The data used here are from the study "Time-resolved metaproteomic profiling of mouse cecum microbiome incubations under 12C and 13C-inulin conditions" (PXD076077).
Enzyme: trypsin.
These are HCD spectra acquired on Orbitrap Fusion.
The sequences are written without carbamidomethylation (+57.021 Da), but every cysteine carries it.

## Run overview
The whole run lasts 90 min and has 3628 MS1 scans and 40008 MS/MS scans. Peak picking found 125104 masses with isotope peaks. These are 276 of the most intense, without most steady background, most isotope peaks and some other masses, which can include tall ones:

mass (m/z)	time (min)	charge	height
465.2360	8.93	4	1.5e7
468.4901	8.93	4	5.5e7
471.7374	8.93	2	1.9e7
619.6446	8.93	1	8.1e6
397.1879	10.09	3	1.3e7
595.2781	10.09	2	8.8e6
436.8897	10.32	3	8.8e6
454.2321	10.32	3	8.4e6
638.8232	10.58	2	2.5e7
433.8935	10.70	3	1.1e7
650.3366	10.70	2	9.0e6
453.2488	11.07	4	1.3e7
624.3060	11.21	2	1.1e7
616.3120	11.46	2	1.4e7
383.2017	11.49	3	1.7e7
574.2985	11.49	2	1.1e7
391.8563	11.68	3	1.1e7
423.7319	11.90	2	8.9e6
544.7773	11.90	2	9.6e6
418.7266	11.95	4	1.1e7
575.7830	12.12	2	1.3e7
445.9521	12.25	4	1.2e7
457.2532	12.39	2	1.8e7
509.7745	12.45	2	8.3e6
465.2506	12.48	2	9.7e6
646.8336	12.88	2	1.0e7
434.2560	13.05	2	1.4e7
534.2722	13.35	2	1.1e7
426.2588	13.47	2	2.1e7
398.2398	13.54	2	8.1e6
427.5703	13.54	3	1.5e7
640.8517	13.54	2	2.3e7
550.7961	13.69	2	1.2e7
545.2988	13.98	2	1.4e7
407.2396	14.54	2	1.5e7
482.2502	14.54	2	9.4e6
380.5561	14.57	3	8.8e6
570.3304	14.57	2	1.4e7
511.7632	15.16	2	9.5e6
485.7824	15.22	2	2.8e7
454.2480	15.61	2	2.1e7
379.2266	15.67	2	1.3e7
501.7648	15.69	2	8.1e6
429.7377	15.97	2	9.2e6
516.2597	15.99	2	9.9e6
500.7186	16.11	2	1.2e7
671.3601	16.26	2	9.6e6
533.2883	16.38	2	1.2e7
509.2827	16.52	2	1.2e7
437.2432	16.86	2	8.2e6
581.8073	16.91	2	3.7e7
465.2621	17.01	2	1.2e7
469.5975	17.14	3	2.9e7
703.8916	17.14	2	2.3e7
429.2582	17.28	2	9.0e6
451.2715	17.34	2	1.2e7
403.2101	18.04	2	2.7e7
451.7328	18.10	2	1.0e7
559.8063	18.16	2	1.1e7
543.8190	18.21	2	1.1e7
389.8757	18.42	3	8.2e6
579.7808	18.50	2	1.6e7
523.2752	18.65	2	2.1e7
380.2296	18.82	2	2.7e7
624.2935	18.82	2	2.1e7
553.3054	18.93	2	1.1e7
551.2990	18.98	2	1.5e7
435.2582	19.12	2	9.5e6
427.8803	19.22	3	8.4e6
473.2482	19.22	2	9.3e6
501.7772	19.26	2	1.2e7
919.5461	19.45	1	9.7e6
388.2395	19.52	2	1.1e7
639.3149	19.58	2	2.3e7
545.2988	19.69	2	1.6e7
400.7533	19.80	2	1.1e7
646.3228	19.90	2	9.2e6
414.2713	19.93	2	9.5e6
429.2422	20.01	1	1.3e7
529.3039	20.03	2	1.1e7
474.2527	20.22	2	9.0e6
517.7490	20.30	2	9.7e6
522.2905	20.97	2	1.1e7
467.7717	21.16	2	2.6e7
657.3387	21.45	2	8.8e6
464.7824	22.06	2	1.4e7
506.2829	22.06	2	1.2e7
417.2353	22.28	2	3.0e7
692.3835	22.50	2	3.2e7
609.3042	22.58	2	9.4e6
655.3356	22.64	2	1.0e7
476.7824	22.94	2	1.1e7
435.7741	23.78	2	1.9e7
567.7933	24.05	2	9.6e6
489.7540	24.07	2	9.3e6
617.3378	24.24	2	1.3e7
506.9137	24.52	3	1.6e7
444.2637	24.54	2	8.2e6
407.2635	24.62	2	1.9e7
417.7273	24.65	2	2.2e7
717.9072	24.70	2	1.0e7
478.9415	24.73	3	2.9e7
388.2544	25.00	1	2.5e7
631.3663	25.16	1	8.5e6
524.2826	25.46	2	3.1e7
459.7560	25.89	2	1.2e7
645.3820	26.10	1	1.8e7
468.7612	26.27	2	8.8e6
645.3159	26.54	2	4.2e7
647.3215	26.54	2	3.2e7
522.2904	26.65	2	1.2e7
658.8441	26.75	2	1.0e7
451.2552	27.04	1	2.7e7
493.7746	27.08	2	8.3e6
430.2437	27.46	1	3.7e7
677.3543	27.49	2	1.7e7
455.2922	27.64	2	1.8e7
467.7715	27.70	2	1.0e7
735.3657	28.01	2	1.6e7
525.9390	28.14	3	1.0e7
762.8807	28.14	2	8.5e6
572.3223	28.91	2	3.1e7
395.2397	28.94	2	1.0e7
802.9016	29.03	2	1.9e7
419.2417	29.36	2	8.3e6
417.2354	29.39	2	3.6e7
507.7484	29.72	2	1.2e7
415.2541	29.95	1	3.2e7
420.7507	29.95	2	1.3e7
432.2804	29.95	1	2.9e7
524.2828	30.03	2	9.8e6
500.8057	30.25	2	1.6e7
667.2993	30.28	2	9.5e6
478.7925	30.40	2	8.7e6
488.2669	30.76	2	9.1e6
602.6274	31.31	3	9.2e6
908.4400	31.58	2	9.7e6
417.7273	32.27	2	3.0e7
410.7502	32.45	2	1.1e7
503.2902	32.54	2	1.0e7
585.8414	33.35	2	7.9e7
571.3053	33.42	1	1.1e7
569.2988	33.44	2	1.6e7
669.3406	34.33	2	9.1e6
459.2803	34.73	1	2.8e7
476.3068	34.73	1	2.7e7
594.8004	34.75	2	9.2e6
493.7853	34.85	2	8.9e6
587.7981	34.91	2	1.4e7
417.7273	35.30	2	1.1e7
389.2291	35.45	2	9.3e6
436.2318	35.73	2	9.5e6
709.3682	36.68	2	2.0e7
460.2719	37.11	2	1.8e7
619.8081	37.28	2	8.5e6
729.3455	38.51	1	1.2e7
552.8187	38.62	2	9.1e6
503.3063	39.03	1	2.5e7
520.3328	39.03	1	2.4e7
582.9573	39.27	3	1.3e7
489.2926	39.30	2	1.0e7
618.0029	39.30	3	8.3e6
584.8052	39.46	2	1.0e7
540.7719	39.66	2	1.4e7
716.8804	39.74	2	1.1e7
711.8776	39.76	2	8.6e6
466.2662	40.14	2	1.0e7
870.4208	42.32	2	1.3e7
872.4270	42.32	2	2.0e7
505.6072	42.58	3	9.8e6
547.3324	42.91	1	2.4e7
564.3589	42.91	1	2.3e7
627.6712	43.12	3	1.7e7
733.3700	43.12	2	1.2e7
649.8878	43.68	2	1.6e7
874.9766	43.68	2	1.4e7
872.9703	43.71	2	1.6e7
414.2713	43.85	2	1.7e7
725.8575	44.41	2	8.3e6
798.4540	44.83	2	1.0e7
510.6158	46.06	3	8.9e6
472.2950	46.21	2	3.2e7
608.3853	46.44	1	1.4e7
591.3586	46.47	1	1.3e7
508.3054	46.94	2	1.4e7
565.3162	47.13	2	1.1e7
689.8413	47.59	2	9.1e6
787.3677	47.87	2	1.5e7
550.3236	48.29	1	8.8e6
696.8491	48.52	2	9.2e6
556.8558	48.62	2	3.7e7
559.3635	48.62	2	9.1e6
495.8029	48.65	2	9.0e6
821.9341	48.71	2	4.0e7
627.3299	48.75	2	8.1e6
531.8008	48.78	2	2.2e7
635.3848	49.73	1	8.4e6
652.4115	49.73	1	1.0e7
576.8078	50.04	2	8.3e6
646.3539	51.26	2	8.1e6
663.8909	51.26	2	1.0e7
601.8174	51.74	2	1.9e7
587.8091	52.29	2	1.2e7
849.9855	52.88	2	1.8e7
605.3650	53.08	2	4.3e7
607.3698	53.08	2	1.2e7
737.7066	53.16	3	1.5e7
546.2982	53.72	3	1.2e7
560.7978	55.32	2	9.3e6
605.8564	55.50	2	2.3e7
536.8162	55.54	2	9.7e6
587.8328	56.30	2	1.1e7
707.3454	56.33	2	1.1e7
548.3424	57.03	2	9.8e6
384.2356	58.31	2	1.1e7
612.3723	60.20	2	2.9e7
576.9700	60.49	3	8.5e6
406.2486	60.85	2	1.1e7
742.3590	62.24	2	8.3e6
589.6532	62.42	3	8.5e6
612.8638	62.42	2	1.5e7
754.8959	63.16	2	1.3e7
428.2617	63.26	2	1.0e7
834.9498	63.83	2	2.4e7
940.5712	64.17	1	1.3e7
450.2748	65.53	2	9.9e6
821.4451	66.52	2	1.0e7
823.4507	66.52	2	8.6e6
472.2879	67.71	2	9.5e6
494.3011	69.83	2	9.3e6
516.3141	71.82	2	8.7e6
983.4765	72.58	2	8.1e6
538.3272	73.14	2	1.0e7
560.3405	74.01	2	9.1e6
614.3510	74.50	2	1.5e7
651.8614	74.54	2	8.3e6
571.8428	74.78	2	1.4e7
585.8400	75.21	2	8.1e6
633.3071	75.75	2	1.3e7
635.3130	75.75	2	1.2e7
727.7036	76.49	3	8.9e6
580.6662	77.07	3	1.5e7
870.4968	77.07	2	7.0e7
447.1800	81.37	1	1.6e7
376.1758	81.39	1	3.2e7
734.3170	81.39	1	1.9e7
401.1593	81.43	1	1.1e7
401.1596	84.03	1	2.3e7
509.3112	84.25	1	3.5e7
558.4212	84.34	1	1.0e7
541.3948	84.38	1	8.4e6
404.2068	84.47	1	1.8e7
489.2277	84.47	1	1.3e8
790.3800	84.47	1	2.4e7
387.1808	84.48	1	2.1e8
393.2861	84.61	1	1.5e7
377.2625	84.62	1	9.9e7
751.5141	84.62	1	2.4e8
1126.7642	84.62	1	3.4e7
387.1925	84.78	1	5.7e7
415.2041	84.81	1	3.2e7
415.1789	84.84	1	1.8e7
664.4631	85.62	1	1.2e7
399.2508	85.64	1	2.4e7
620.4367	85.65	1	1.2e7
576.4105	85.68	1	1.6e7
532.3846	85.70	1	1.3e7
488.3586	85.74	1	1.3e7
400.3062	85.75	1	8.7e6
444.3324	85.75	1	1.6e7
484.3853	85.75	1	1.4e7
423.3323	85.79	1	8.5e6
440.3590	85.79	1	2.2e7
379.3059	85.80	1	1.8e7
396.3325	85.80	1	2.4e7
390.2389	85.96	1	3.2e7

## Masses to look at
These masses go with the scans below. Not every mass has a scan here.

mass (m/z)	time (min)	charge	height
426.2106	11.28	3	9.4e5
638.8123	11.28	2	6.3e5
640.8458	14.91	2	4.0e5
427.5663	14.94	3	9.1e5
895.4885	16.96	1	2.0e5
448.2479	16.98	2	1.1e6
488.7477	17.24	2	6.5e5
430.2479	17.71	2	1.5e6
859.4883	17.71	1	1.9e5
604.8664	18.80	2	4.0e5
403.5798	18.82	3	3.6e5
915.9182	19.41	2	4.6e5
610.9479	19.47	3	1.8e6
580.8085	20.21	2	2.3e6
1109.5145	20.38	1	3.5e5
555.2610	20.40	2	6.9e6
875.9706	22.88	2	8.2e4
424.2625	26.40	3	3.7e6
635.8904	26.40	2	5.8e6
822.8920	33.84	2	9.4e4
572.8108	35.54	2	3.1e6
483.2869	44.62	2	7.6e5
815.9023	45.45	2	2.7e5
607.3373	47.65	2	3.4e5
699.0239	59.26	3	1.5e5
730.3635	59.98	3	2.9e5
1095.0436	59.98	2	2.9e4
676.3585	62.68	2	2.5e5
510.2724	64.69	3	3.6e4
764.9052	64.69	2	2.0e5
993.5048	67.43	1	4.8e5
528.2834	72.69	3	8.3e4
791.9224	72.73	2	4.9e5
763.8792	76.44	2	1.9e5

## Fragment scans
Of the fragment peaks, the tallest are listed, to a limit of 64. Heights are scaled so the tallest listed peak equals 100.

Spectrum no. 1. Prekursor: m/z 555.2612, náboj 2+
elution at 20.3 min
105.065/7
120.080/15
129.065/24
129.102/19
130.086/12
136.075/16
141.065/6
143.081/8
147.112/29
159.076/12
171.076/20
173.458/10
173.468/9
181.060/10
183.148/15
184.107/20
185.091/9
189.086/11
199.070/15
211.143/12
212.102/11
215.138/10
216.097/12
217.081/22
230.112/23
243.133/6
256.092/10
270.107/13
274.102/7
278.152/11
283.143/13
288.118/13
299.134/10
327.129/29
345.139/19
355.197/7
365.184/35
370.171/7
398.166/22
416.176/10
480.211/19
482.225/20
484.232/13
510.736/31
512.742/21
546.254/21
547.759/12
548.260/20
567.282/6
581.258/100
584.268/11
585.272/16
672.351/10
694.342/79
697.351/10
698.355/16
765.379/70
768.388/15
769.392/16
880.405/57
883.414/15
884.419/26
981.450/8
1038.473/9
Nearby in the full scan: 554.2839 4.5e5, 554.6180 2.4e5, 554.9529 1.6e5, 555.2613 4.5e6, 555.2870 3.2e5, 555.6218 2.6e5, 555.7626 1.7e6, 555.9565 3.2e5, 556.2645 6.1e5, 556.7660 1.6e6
Proposed sequence: AGTDAITDSMK
Assignment confidence: 99%
Lower-ranked matches: none close
Annotated peaks: 129.065 b2, 129.102 y1-H2O, 130.086 y1-NH3, 141.065 internal-GT-H2O, 147.112 y1, 159.076 internal-GT, 189.086 internal-TD-CO, 199.070 internal-TD-H2O, 212.102 b3-H2O, 215.138 internal-IT, 217.081 internal-TD, 230.112 b3, 256.092 internal-GTD-H2O, 270.107 internal-TDA-H2O, 274.102 internal-GTD, 278.152 y2, 288.118 internal-TDA, 327.129 b4-H2O, 345.139 b4, 365.184 y3, 398.166 b5-H2O, 416.176 b5, 480.211 y4, 482.225 y9-H2O²⁺, 510.736 y10-H2O²⁺, 546.254 precursor-H2O²⁺, 581.258 y5, 694.342 y6, 765.379 y7, 880.405 y8, 981.450 y9, 1038.473 y10

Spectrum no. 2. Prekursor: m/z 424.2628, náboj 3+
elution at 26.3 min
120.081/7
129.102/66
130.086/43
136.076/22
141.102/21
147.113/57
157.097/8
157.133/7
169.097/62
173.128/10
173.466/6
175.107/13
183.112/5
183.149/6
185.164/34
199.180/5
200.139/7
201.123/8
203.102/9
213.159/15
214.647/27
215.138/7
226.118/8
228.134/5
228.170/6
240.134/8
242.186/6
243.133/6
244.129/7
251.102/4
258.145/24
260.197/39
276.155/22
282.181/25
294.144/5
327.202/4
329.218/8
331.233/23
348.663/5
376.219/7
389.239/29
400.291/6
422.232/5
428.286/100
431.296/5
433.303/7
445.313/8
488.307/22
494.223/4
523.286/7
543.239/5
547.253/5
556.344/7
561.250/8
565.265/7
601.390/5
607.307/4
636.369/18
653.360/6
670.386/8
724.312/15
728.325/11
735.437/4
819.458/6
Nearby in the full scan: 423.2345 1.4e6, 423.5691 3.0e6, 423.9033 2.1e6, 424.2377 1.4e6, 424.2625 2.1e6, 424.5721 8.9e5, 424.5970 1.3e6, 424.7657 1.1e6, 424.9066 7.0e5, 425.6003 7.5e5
Proposed sequence: KVTVQNLVIEK
Assignment confidence: 99%
Lower-ranked matches: none close
Annotated peaks: 129.102 y1-H2O, 130.086 y1-NH3, 147.113 y1, 214.647 b4²⁺, 228.170 b2, 258.145 y2-H2O, 276.155 y2, 327.202 internal-NLV, 329.218 b3, 389.239 y3, 400.291 a4, 428.286 b4, 488.307 y4, 556.344 b5, 601.390 y5, 653.360 b6-NH3, 670.386 b6

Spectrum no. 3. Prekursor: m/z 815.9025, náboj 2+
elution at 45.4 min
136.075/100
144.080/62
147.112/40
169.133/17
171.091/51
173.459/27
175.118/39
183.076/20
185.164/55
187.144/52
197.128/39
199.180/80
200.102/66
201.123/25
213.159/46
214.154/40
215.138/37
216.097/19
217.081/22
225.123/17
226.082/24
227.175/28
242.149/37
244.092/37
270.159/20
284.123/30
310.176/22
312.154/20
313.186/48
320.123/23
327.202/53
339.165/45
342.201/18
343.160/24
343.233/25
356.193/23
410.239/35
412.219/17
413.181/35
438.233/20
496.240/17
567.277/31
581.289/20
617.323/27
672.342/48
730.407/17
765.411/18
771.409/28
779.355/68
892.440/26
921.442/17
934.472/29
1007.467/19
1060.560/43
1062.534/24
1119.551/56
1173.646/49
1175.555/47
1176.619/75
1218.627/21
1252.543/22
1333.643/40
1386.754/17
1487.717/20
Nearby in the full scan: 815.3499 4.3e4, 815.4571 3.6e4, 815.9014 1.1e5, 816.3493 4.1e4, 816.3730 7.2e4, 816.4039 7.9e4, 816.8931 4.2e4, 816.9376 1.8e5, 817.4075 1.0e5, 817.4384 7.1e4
Proposed sequence: LIDNPADLPDAGEYK
Assignment confidence: 99%
Lower-ranked matches: none close
Annotated peaks: 136.075 imm(Y), 147.112 y1, 199.180 a2, 227.175 b2, 244.092 internal-DAG, 284.123 internal-PAD, 310.176 y2, 342.201 b3, 343.160 internal-IDN, 438.233 b4-H2O, 496.240 y4, 567.277 y5, 779.355 y7, 892.440 y8, 1007.467 y9, 1175.555 y11

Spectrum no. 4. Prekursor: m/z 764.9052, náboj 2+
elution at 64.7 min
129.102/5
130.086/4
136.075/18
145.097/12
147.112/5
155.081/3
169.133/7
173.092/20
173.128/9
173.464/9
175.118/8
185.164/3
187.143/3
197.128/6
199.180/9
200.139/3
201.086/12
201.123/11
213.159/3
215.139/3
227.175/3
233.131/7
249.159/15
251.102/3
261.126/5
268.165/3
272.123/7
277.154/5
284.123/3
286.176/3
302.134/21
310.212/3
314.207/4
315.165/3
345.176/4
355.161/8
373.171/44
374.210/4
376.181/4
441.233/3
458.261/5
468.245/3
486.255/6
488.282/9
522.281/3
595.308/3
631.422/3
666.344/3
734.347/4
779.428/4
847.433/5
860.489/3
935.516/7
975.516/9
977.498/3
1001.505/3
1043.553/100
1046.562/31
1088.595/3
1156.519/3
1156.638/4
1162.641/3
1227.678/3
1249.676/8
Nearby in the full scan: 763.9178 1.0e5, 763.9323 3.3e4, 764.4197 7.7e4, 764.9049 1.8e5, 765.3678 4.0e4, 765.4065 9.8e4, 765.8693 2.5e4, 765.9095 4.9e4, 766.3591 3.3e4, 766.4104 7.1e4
Proposed sequence: TAEAIPVLMDEAIR
Assignment confidence: 99%
Lower-ranked matches: none close
Annotated peaks: 145.097 a2, 155.081 b2-H2O, 169.133 internal-PV-CO, 173.092 b2, 175.118 y1, 185.164 internal-VL-CO, 197.128 internal-PV, 201.086 internal-AE, 213.159 internal-VL, 272.123 internal-AEA, 284.123 b3-H2O, 302.134 b3, 310.212 internal-IPV, 345.176 a4, 355.161 b4-H2O, 373.171 b4, 458.261 a5, 468.245 b5-H2O, 486.255 b5, 488.282 y4, 522.281 y9²⁺, 734.347 y6, 847.433 y7, 1043.553 y9, 1156.638 y10, 1227.678 y11
Probable co-eluting peptide: IYSGGLGVLAGDYIK, charge 2, m/z 763.42; its peaks: 147.112 y1, 277.154 b2, 595.308 y5, 666.344 y6, 779.428 y7, 860.489 b9, 935.516 y9, 1162.641 y12, 1249.676 y13

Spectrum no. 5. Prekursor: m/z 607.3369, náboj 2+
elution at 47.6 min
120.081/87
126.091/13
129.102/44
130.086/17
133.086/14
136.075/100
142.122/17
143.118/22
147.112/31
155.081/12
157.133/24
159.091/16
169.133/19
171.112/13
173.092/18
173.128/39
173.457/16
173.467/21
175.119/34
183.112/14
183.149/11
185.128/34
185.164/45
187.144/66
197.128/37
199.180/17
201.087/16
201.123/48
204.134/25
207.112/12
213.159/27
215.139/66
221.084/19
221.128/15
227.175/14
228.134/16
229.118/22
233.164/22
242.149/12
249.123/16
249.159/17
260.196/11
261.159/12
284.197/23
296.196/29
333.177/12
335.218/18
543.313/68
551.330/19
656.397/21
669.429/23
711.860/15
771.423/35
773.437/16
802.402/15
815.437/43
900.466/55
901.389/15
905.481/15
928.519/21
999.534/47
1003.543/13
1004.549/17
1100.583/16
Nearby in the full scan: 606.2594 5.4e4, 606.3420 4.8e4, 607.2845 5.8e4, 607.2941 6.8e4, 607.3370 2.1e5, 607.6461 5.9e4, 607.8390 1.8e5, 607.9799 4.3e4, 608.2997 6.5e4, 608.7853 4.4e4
Proposed sequence: LTVEDLPLEGK
Assignment confidence: 99%
Lower-ranked matches: none close
Annotated peaks: 129.102 y1-H2O, 130.086 y1-NH3, 147.112 y1, 187.144 a2, 197.128 b2-H2O, 204.134 y2, 215.139 b2, 296.196 b3-H2O, 333.177 y3, 543.313 y5, 656.397 y6, 771.423 y7, 900.466 y8, 999.534 y9, 1100.583 y10

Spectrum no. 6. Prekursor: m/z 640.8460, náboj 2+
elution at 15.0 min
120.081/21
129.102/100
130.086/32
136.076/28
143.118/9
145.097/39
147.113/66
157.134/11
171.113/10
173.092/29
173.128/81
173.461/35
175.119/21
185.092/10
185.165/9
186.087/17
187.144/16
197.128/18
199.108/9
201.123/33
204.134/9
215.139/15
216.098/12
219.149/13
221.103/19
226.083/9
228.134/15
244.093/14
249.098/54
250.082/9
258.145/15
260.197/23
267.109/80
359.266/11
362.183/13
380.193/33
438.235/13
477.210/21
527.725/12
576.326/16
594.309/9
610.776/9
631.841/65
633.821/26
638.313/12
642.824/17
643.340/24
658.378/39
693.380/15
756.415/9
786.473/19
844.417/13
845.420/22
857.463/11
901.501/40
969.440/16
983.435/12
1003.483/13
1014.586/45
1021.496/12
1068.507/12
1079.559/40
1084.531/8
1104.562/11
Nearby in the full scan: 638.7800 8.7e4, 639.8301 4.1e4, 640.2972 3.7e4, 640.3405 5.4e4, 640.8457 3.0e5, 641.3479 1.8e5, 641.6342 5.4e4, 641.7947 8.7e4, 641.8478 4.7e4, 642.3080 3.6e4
Proposed sequence: EHIDKPSDVLK
Assignment confidence: 99%
Lower-ranked matches: none close
Annotated peaks: 129.102 y1-H2O, 130.086 y1-NH3, 147.113 y1, 249.098 b2-H2O, 260.197 y2, 267.109 b2, 359.266 y3, 362.183 b3-H2O, 380.193 b3, 477.210 b4-H2O, 576.326 y10²⁺, 631.841 precursor-H2O²⁺, 658.378 y6, 786.473 y7, 901.501 y8, 1003.483 b9-H2O, 1014.586 y9, 1021.496 b9

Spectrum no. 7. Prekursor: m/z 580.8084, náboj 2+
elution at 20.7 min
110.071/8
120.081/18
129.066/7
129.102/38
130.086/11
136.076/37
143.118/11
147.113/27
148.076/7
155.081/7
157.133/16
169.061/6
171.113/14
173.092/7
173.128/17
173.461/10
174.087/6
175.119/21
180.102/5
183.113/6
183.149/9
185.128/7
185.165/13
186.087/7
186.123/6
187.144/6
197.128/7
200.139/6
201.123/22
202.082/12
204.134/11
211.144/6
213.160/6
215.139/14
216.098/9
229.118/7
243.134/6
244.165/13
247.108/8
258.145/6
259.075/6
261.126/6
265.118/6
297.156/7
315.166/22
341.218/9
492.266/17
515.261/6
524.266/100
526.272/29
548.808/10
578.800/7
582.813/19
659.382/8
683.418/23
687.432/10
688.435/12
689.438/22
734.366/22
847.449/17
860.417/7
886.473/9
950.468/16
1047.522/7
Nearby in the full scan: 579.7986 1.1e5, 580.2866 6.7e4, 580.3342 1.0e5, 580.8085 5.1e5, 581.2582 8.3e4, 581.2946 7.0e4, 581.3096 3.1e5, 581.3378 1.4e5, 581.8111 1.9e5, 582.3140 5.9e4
Proposed sequence: IPGSM(ox)GSIINR
Assignment confidence: 90%
Lower-ranked matches: none close
Annotated peaks: 175.119 y1, 183.149 a2, 211.144 b2, 258.145 internal-GSI, 341.218 internal-IIN, 492.266 y10-CH4SO²⁺, 515.261 y10-H2O²⁺, 524.266 y10²⁺, 548.808 precursor-CH4SO²⁺, 659.382 y6, 886.473 y9-CH4SO, 950.468 y9, 1047.522 y10

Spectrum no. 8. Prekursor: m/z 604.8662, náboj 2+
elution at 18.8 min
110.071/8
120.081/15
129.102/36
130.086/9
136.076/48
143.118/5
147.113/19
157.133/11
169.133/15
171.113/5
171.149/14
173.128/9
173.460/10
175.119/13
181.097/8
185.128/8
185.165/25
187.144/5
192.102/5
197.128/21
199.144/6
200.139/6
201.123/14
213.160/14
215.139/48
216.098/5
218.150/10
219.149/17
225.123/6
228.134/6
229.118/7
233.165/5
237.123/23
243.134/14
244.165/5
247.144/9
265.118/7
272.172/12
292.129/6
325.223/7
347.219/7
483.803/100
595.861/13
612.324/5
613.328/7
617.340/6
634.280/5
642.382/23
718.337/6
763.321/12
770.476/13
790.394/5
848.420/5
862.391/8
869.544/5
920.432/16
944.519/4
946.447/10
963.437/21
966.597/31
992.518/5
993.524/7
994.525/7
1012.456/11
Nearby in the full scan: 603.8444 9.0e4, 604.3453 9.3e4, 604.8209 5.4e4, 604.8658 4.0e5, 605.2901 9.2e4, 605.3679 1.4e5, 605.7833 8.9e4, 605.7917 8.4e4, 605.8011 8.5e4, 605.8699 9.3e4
Proposed sequence: EIPVKPEVVAK
Assignment confidence: 99%
Lower-ranked matches: none close
Annotated peaks: 129.102 y1-H2O, 130.086 y1-NH3, 147.113 y1, 200.139 y2-H2O, 201.123 y2-NH3, 215.139 a2, 218.150 y2, 225.123 b2-H2O, 243.134 b2, 325.223 internal-PVK, 483.803 y9²⁺, 595.861 precursor-H2O²⁺, 642.382 y6, 770.476 y7, 869.544 y8, 966.597 y9

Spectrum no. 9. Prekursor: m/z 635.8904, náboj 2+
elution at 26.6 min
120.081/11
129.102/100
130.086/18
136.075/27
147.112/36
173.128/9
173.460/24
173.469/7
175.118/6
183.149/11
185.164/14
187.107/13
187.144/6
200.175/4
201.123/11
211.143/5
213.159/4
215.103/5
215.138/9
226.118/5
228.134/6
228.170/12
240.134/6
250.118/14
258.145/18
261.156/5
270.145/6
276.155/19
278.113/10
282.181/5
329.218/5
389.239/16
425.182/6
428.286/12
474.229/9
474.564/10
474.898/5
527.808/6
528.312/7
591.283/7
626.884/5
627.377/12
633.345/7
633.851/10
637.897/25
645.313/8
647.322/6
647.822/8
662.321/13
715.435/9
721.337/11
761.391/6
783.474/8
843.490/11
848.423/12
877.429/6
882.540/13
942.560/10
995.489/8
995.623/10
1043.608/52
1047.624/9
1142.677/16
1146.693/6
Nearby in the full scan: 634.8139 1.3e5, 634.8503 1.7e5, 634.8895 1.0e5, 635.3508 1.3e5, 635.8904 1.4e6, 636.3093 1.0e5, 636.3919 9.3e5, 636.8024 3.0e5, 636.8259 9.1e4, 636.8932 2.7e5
The same neutral mass as scan 2, at another charge and at about the same time. Shared peaks include scan 2's b2, b3, b4, y1, y2 and y3.
Proposed sequence: KVTVQNLVIEK
Assignment confidence: 99%
Lower-ranked matches: none close
Annotated peaks: 129.102 y1-H2O, 130.086 y1-NH3, 147.112 y1, 200.175 a2, 211.143 b2-NH3, 228.170 b2, 258.145 y2-H2O, 276.155 y2, 329.218 b3, 389.239 y3, 428.286 b4, 626.884 precursor-H2O²⁺, 627.377 precursor-NH3²⁺, 715.435 y6, 783.474 b7, 843.490 y7, 882.540 b8, 942.560 y8, 995.623 b9, 1043.608 y9, 1142.677 y10

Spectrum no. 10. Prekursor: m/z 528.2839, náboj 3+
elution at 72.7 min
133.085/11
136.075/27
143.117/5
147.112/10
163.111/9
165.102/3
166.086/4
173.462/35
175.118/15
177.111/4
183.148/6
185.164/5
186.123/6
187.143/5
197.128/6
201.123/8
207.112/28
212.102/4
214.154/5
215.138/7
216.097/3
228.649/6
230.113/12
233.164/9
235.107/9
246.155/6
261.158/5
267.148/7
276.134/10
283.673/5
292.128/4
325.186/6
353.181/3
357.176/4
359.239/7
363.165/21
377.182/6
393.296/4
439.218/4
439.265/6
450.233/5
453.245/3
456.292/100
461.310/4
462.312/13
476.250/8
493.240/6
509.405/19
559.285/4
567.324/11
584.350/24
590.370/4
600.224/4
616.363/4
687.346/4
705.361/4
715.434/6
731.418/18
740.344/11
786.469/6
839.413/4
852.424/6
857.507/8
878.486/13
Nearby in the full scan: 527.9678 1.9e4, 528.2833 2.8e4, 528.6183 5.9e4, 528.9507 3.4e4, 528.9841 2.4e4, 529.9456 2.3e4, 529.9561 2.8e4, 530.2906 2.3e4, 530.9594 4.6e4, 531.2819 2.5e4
Proposed sequence: AYQITQFFQPLAR
Assignment confidence: 99%
Lower-ranked matches: none close
Annotated peaks: 136.075 imm(Y), 175.118 y1, 187.143 internal-IT-CO, 197.128 internal-IT-H2O, 207.112 a2, 212.102 internal-TQ-H2O, 215.138 internal-IT, 228.649 y4²⁺, 230.113 internal-TQ, 235.107 b2, 246.155 y2, 276.134 internal-QF, 292.128 internal-YQ, 359.239 y3, 363.165 b3, 377.182 internal-TQF, 439.265 y4-NH3, 456.292 y4, 476.250 b4, 559.285 b5-H2O, 567.324 y5-NH3, 584.350 y5, 687.346 b6-H2O, 705.361 b6, 731.418 y6, 852.424 b7, 878.486 y7

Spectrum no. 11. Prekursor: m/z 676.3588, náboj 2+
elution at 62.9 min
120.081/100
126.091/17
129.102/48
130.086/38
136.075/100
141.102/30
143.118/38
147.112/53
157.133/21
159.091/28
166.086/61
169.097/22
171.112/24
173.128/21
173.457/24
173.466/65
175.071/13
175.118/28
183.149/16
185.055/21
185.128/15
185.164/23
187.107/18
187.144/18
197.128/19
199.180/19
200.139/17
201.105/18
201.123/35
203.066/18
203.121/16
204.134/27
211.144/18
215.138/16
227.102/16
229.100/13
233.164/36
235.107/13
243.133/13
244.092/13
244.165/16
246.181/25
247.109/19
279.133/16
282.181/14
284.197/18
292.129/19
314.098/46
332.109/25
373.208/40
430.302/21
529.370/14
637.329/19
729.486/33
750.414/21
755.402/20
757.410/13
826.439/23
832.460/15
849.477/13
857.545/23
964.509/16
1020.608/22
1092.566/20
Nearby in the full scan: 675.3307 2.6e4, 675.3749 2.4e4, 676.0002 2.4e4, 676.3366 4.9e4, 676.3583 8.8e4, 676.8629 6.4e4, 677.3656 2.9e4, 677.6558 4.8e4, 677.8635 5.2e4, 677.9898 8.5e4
Proposed sequence: DSEYQSIVALVK
Assignment confidence: 99%
Lower-ranked matches: none close
Annotated peaks: 129.102 y1-H2O, 130.086 y1-NH3, 136.075 imm(Y), 147.112 y1, 175.071 a2, 185.055 b2-H2O, 203.066 b2, 246.181 y2, 284.197 internal-IVA, 314.098 b3-H2O, 332.109 b3, 430.302 y4, 529.370 y5, 729.486 y7, 857.545 y8, 1020.608 y9

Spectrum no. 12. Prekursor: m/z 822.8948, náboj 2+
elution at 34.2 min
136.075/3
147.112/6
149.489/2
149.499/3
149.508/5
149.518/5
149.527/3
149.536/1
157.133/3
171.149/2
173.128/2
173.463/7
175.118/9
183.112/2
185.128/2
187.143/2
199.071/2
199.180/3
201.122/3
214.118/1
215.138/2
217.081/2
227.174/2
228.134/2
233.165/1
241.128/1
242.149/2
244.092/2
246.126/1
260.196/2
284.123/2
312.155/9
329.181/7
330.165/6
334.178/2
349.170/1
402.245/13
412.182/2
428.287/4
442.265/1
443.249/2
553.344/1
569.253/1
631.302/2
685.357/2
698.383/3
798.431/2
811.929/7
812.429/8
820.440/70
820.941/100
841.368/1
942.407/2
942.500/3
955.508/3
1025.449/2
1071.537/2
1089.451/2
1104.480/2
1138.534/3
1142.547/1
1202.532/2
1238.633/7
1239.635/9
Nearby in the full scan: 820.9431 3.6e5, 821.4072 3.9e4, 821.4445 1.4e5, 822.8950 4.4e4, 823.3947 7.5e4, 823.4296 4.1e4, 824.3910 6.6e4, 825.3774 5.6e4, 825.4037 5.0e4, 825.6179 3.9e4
Proposed sequence: DTIIIM(ox)TSNAGYSDK
Assignment confidence: 90%
Lower-ranked matches: none close
Annotated peaks: 136.075 imm(Y), 147.112 y1, 199.071 b2-H2O, 217.081 b2, 312.155 b3-H2O, 330.165 b3, 349.170 y3, 412.182 y8-H2O²⁺, 443.249 b4, 569.253 y5, 685.357 b6-H2O, 841.368 y8, 942.407 y9, 1025.449 y10-CH4SO, 1089.451 y10, 1138.534 y11-CH4SO, 1202.532 y11

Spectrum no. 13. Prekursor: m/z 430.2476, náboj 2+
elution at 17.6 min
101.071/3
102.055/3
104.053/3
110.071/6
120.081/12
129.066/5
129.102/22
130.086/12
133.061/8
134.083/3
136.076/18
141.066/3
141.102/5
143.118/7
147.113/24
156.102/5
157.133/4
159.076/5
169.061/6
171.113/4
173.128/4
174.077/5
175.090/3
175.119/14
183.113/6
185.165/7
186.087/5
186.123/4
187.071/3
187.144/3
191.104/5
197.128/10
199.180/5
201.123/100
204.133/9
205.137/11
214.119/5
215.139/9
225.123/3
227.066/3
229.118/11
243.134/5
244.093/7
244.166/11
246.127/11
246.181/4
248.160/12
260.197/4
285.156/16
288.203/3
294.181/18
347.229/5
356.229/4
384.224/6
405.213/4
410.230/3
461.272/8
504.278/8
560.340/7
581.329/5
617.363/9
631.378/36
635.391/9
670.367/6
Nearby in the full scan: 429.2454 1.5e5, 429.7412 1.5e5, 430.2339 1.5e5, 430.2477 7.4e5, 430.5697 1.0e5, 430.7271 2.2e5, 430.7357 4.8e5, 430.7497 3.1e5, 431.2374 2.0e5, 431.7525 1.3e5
Proposed sequence: DIAVNVTK
Assignment confidence: 95%
Lower-ranked matches: none close
Annotated peaks: 129.102 y1-H2O, 130.086 y1-NH3, 147.113 y1, 201.123 a2, 229.118 b2, 248.160 y2, 285.156 internal-AVN, 347.229 y3, 384.224 internal-AVNV, 461.272 y4, 560.340 y5, 631.378 y6

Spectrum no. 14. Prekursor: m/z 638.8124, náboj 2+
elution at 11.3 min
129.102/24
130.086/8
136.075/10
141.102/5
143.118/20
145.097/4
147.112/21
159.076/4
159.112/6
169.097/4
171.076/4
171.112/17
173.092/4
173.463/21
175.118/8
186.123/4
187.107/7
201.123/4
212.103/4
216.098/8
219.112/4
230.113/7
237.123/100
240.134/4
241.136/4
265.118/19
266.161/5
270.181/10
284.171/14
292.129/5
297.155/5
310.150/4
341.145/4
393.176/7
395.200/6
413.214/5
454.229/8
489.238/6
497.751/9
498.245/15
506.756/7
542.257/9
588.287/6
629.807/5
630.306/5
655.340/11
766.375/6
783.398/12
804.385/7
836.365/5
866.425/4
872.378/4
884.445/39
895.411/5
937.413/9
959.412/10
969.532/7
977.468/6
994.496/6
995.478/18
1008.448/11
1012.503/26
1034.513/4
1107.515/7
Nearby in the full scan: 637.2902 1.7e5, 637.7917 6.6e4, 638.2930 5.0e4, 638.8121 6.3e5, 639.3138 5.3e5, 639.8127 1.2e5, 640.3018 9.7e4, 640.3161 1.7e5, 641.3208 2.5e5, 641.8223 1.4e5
Proposed sequence: TYQTQLEEHK
Assignment confidence: 99%
Lower-ranked matches: none close
Annotated peaks: 129.102 y1-H2O, 130.086 y1-NH3, 136.075 imm(Y), 147.112 y1, 212.103 internal-QT-H2O, 230.113 internal-QT, 237.123 a2, 265.118 b2, 266.161 y2-H2O, 284.171 y2, 292.129 internal-YQ, 393.176 b3, 395.200 y3-H2O, 413.214 y3, 497.751 y8-H2O²⁺, 498.245 y8-NH3²⁺, 506.756 y8²⁺, 542.257 y4, 588.287 y9²⁺, 629.807 precursor-H2O²⁺, 630.306 precursor-H2O²⁺ isotope, 655.340 y5, 766.375 y6-NH3, 783.398 y6, 884.445 y7, 994.496 y8-H2O, 995.478 y8-NH3, 1012.503 y8

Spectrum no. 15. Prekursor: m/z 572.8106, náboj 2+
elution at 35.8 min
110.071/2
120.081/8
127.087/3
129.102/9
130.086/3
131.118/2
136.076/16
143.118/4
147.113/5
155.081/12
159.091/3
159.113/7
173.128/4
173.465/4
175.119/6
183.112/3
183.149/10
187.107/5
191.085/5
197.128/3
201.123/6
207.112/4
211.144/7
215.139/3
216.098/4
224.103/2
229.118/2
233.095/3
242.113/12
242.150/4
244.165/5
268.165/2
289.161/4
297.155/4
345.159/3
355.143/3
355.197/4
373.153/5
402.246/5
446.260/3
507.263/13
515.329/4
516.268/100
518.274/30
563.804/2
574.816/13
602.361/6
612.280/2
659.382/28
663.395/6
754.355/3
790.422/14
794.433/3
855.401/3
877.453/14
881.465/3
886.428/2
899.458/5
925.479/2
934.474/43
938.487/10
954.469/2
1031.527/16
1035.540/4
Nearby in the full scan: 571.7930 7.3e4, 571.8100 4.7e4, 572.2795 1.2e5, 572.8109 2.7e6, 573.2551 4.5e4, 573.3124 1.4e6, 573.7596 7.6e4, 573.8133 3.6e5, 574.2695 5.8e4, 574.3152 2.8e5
Against scan 7, this peptide measures about 16.00 Da lighter. Recurring here: that scan's b2, y1 and y6. Shifted by that mass, divided by the ion's charge: scan 7's y9 to 934.474, y10 to 1031.527, y10²⁺ to 516.268.
Proposed sequence: IPGSMGSIINR
Assignment confidence: 99%
Lower-ranked matches: none close
Annotated peaks: 127.087 internal-PG-CO, 155.081 internal-PG, 173.128 internal-SI-CO, 175.119 y1, 183.112 internal-SI-H2O, 183.149 a2, 201.123 internal-SI, 211.144 b2, 224.103 internal-PGS-H2O, 242.113 internal-PGS, 268.165 b3, 289.161 y2, 355.197 b4, 373.153 internal-PGSM, 402.246 y3, 507.263 y10-H2O²⁺, 515.329 y4, 516.268 y10²⁺, 563.804 precursor-H2O²⁺, 602.361 y5, 612.280 b7-H2O, 659.382 y6, 790.422 y7, 877.453 y8, 934.474 y9, 1031.527 y10

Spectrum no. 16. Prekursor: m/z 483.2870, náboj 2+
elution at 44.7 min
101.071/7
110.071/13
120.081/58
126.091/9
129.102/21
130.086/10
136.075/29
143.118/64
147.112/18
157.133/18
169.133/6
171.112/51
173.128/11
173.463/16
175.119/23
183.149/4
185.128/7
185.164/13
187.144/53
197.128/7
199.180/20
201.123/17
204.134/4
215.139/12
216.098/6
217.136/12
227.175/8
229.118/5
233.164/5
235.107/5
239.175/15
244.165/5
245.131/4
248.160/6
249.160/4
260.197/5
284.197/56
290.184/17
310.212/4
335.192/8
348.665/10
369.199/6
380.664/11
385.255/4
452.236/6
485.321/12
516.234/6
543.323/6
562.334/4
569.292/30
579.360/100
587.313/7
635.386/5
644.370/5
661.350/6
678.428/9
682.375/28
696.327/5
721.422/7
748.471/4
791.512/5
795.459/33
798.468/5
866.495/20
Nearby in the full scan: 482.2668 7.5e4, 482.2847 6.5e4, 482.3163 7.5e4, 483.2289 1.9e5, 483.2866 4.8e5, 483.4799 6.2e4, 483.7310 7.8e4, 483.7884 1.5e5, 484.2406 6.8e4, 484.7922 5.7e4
Proposed sequence: VAILSFSTK
Assignment confidence: 50%
Lower-ranked matches: VALLSFSTK (50%)
Mass alone cannot separate the I and L versions.
Annotated peaks, assuming the first: 120.081 imm(F), 129.102 y1-H2O, 130.086 y1-NH3, 143.118 a2, 147.112 y1, 171.112 b2, 248.160 y2, 284.197 b3, 335.192 y3, 569.292 y5, 682.375 y6, 795.459 y7, 866.495 y8

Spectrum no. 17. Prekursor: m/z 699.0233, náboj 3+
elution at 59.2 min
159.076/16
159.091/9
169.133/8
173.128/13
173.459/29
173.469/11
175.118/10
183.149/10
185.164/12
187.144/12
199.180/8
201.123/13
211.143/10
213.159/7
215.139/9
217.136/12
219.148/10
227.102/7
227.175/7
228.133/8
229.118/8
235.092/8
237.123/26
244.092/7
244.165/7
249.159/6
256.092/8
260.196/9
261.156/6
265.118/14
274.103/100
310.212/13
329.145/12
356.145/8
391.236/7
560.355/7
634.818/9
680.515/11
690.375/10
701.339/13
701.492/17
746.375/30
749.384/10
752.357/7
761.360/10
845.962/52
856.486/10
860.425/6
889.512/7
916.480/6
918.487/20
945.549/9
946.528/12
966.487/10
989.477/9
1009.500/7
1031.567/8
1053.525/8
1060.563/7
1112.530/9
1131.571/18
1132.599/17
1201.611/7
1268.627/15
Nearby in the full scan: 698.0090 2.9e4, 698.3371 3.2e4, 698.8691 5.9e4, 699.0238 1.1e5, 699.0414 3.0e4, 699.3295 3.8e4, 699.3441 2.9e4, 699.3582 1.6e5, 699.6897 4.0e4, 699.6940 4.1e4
Proposed sequence: TGDMPLVLHGGTGIPED(me)MIK
Assignment confidence: 25%
Lower-ranked matches: TGDMPLVLHGGTGIPE(me)DMIK (15%)
The peaks do not settle the modification site.
Annotated peaks, assuming the first: 159.076 b2, 256.092 b3-H2O, 260.196 y2, 274.103 b3, 310.212 internal-PLV, 356.145 internal-PED(me), 391.236 y3, 560.355 internal-PLVLH, 634.818 y12²⁺, 746.375 y6, 845.962 y16²⁺, 916.480 y8, 1131.571 y11, 1268.627 y12

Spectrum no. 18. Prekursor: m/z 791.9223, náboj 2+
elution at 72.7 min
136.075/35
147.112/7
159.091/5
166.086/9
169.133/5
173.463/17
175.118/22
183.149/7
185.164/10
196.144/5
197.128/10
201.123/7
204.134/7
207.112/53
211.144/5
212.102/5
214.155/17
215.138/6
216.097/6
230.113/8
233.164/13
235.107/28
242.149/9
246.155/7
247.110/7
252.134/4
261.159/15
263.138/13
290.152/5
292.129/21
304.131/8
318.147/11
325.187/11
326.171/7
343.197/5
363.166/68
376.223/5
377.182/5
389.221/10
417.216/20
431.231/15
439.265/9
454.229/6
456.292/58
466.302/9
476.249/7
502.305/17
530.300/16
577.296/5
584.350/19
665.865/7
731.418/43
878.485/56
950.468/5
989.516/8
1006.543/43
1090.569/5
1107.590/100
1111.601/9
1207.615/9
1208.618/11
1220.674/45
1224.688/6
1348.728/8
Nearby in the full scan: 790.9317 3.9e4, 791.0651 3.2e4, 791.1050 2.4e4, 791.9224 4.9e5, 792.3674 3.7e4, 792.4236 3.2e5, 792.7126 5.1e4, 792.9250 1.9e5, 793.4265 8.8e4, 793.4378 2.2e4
The same neutral mass as scan 10, in a different charge state and at about the same time. The peaks in common include that scan's b3, b4, y1, y2, y4, y5, y6 and y7.
Proposed sequence: AYQITQFFQPLAR
Assignment confidence: 99%
Lower-ranked matches: none close
Annotated peaks: 136.075 imm(Y), 175.118 y1, 183.149 internal-PL-CO, 197.128 internal-IT-H2O, 207.112 a2, 211.144 internal-PL, 212.102 internal-TQ-H2O, 214.155 internal-QI-CO, 215.138 internal-IT, 230.113 internal-TQ, 235.107 b2, 242.149 internal-QI, 246.155 y2, 292.129 internal-YQ, 325.187 internal-QIT-H2O, 343.197 internal-QIT, 363.166 b3, 377.182 internal-TQF, 431.231 y7-NH3²⁺, 439.265 y4-NH3, 456.292 y4, 476.249 b4, 577.296 b5, 584.350 y5, 665.865 y11-H2O²⁺, 731.418 y6, 878.485 y7, 989.516 y8-NH3, 1006.543 y8, 1090.569 y9-NH3, 1107.590 y9, 1220.674 y10, 1348.728 y11

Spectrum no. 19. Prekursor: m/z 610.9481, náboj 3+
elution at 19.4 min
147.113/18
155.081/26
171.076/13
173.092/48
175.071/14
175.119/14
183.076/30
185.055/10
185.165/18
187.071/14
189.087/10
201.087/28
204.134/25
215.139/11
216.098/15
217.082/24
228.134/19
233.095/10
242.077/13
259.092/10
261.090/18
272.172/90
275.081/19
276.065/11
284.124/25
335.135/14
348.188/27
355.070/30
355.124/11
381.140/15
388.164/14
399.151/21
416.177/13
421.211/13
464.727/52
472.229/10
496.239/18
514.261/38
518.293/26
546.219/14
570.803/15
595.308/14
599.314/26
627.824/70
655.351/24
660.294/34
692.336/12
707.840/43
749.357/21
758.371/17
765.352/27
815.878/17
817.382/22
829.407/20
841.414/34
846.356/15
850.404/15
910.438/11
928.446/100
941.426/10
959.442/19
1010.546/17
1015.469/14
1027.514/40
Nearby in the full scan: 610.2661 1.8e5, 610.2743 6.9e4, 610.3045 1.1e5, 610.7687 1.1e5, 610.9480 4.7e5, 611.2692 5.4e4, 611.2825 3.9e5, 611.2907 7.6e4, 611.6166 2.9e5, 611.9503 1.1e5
Proposed sequence: EATDCGGLVSGEHGIGSGK
Assignment confidence: 99%
Lower-ranked matches: none close
Annotated peaks: 147.113 y1, 173.092 a2, 183.076 b2-H2O, 187.071 internal-GE, 189.087 internal-TD-CO, 201.087 b2, 204.134 y2, 217.082 internal-TD, 228.134 internal-GGL, 275.081 internal-CGG, 276.065 internal-DC, 284.124 b3-H2O, 348.188 y4, 388.164 internal-CGGL, 399.151 b4-H2O, 421.211 y9²⁺, 464.727 y10²⁺, 514.261 y11²⁺, 518.293 y6, 570.803 y12²⁺, 599.314 y13²⁺, 627.824 y14²⁺, 655.351 y7, 707.840 y15²⁺, 765.352 y16²⁺, 815.878 y17²⁺, 841.414 y9, 910.438 y10-H2O, 928.446 y10, 1027.514 y11

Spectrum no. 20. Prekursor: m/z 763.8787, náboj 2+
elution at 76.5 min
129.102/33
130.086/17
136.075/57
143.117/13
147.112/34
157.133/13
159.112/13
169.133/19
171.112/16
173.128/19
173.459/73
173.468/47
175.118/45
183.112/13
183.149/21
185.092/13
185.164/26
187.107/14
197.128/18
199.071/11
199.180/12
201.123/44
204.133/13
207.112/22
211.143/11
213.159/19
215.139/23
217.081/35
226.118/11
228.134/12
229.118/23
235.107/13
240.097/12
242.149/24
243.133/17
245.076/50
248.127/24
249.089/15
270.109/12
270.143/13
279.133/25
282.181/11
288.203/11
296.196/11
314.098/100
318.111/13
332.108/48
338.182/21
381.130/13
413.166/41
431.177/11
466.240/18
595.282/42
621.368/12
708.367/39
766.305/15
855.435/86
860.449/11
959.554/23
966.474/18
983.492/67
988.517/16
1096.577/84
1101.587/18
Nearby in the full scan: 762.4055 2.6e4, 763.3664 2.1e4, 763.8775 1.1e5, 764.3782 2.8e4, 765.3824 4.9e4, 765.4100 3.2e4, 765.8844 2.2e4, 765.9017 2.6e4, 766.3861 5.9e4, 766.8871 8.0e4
Proposed sequence: DESVLQFIEQYR
Assignment confidence: 99%
Lower-ranked matches: none close
Annotated peaks: 136.075 imm(Y), 159.112 internal-SV-CO, 175.118 y1, 185.164 internal-VL-CO, 187.107 internal-SV, 213.159 internal-VL, 215.139 internal-IE-CO, 217.081 a2, 242.149 internal-LQ, 243.133 internal-IE, 245.076 b2, 314.098 b3-H2O, 332.108 b3, 338.182 y2, 413.166 b4-H2O, 431.177 b4, 466.240 y3, 595.282 y4, 708.367 y5, 855.435 y6, 966.474 y7-NH3, 983.492 y7, 1096.577 y8

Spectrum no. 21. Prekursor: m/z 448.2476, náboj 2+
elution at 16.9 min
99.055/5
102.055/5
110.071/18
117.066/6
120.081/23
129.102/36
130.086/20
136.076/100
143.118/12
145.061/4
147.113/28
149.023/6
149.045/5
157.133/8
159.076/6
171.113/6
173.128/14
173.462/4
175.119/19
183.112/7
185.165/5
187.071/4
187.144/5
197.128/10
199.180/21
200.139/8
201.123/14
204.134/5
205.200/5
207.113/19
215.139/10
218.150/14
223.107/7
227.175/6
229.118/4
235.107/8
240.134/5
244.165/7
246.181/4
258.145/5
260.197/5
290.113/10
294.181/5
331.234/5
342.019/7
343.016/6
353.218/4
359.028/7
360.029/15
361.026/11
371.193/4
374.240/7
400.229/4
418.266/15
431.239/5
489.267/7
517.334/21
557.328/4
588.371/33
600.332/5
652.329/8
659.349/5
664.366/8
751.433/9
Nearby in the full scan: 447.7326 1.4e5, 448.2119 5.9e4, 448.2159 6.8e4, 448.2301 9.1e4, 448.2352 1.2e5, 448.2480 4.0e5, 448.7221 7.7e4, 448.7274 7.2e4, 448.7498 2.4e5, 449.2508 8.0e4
Proposed sequence: GSYAVSLAK
Assignment confidence: 99%
Lower-ranked matches: none close
Annotated peaks: 117.066 a2, 129.102 y1-H2O, 130.086 y1-NH3, 136.076 imm(Y), 145.061 b2, 147.113 y1, 200.139 y2-H2O, 201.123 y2-NH3, 218.150 y2, 240.134 internal-AVS-H2O, 258.145 internal-AVS, 290.113 b3-H2O, 331.234 y3, 418.266 y4, 517.334 y5, 588.371 y6, 751.433 y7

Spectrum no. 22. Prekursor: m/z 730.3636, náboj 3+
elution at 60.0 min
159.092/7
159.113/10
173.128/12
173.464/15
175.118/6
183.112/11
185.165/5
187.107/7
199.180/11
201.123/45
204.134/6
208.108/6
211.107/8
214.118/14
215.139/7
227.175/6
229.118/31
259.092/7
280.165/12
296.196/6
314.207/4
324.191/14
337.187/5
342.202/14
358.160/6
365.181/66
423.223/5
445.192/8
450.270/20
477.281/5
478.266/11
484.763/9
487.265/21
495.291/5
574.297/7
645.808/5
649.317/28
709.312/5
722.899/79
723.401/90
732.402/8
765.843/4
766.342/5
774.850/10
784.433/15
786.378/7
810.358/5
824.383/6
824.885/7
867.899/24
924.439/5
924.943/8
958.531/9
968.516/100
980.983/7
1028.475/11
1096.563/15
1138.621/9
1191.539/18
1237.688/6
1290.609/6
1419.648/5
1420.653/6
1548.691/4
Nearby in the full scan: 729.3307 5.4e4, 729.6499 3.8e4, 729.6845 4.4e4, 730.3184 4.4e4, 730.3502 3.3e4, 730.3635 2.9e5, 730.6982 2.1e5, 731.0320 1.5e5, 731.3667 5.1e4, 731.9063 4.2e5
Proposed sequence: EVLLSIEDVYNQHPEFEK
Assignment confidence: 99%
Lower-ranked matches: none close
Annotated peaks: 201.123 a2, 211.107 b2-H2O, 229.118 b2, 314.207 a3, 324.191 b3-H2O, 342.202 b3, 358.160 internal-IED, 423.223 y3, 445.192 internal-SIED, 645.808 y10²⁺, 649.317 y5, 786.378 y6, 824.383 y13²⁺, 824.885 y13²⁺ isotope, 867.899 y14²⁺, 924.439 y15²⁺, 924.943 y15²⁺ isotope, 980.983 y16²⁺, 1028.475 y8, 1191.539 y9, 1290.609 y10

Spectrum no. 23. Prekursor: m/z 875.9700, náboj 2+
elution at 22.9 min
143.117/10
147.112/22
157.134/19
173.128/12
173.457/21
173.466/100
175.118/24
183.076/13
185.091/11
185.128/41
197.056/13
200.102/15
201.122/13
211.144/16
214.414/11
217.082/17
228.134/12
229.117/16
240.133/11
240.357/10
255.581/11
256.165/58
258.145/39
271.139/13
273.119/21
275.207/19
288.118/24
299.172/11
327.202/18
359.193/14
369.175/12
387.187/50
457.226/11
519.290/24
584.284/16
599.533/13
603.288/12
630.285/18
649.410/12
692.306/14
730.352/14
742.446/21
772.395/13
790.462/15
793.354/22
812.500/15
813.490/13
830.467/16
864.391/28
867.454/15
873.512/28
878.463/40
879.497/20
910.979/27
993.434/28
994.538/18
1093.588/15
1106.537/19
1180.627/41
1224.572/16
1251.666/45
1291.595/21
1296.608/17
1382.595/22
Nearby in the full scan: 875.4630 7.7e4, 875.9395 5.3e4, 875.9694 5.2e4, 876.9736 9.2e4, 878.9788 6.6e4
Proposed sequence: TGVEIASVDHPAEGLKK
Assignment confidence: 99%
Lower-ranked matches: none close
Annotated peaks: 147.112 y1, 240.133 b3-H2O, 258.145 b3, 275.207 y2, 359.193 a4, 369.175 b4-H2O, 387.187 b4, 742.446 y7, 867.454 precursor-NH3²⁺, 879.497 y8, 994.538 y9, 1093.588 y10, 1106.537 b11, 1180.627 y11, 1251.666 y12

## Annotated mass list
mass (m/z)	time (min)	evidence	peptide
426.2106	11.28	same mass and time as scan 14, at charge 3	TYQTQLEEHK
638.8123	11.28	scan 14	TYQTQLEEHK
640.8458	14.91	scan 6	EHIDKPSDVLK
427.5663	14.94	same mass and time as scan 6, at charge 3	EHIDKPSDVLK
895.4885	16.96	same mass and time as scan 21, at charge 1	GSYAVSLAK
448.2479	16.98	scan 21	GSYAVSLAK
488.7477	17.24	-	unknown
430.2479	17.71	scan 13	DIAVNVTK
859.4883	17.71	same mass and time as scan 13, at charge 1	DIAVNVTK
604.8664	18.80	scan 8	EIPVKPEVVAK
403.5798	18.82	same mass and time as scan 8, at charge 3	EIPVKPEVVAK
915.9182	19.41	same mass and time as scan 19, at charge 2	EATDCGGLVSGEHGIGSGK
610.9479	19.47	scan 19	EATDCGGLVSGEHGIGSGK
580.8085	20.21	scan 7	IPGSM(ox)GSIINR
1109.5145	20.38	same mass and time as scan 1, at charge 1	AGTDAITDSMK
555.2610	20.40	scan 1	AGTDAITDSMK
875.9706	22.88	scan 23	TGVEIASVDHPAEGLKK
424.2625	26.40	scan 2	KVTVQNLVIEK
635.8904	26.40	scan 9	KVTVQNLVIEK
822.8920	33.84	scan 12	DTIIIM(ox)TSNAGYSDK
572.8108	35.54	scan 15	IPGSMGSIINR
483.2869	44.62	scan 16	VAILSFSTK (I or L uncertain)
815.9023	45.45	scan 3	LIDNPADLPDAGEYK
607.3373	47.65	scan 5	LTVEDLPLEGK
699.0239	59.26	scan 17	TGDMPLVLHGGTGIPED(me)MIK (only a guess)
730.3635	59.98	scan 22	EVLLSIEDVYNQHPEFEK
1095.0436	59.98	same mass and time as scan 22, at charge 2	EVLLSIEDVYNQHPEFEK
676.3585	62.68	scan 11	DSEYQSIVALVK
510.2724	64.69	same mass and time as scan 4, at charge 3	TAEAIPVLMDEAIR
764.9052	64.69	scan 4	TAEAIPVLMDEAIR
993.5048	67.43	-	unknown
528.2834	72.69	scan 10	AYQITQFFQPLAR
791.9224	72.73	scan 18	AYQITQFFQPLAR
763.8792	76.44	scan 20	DESVLQFIEQYR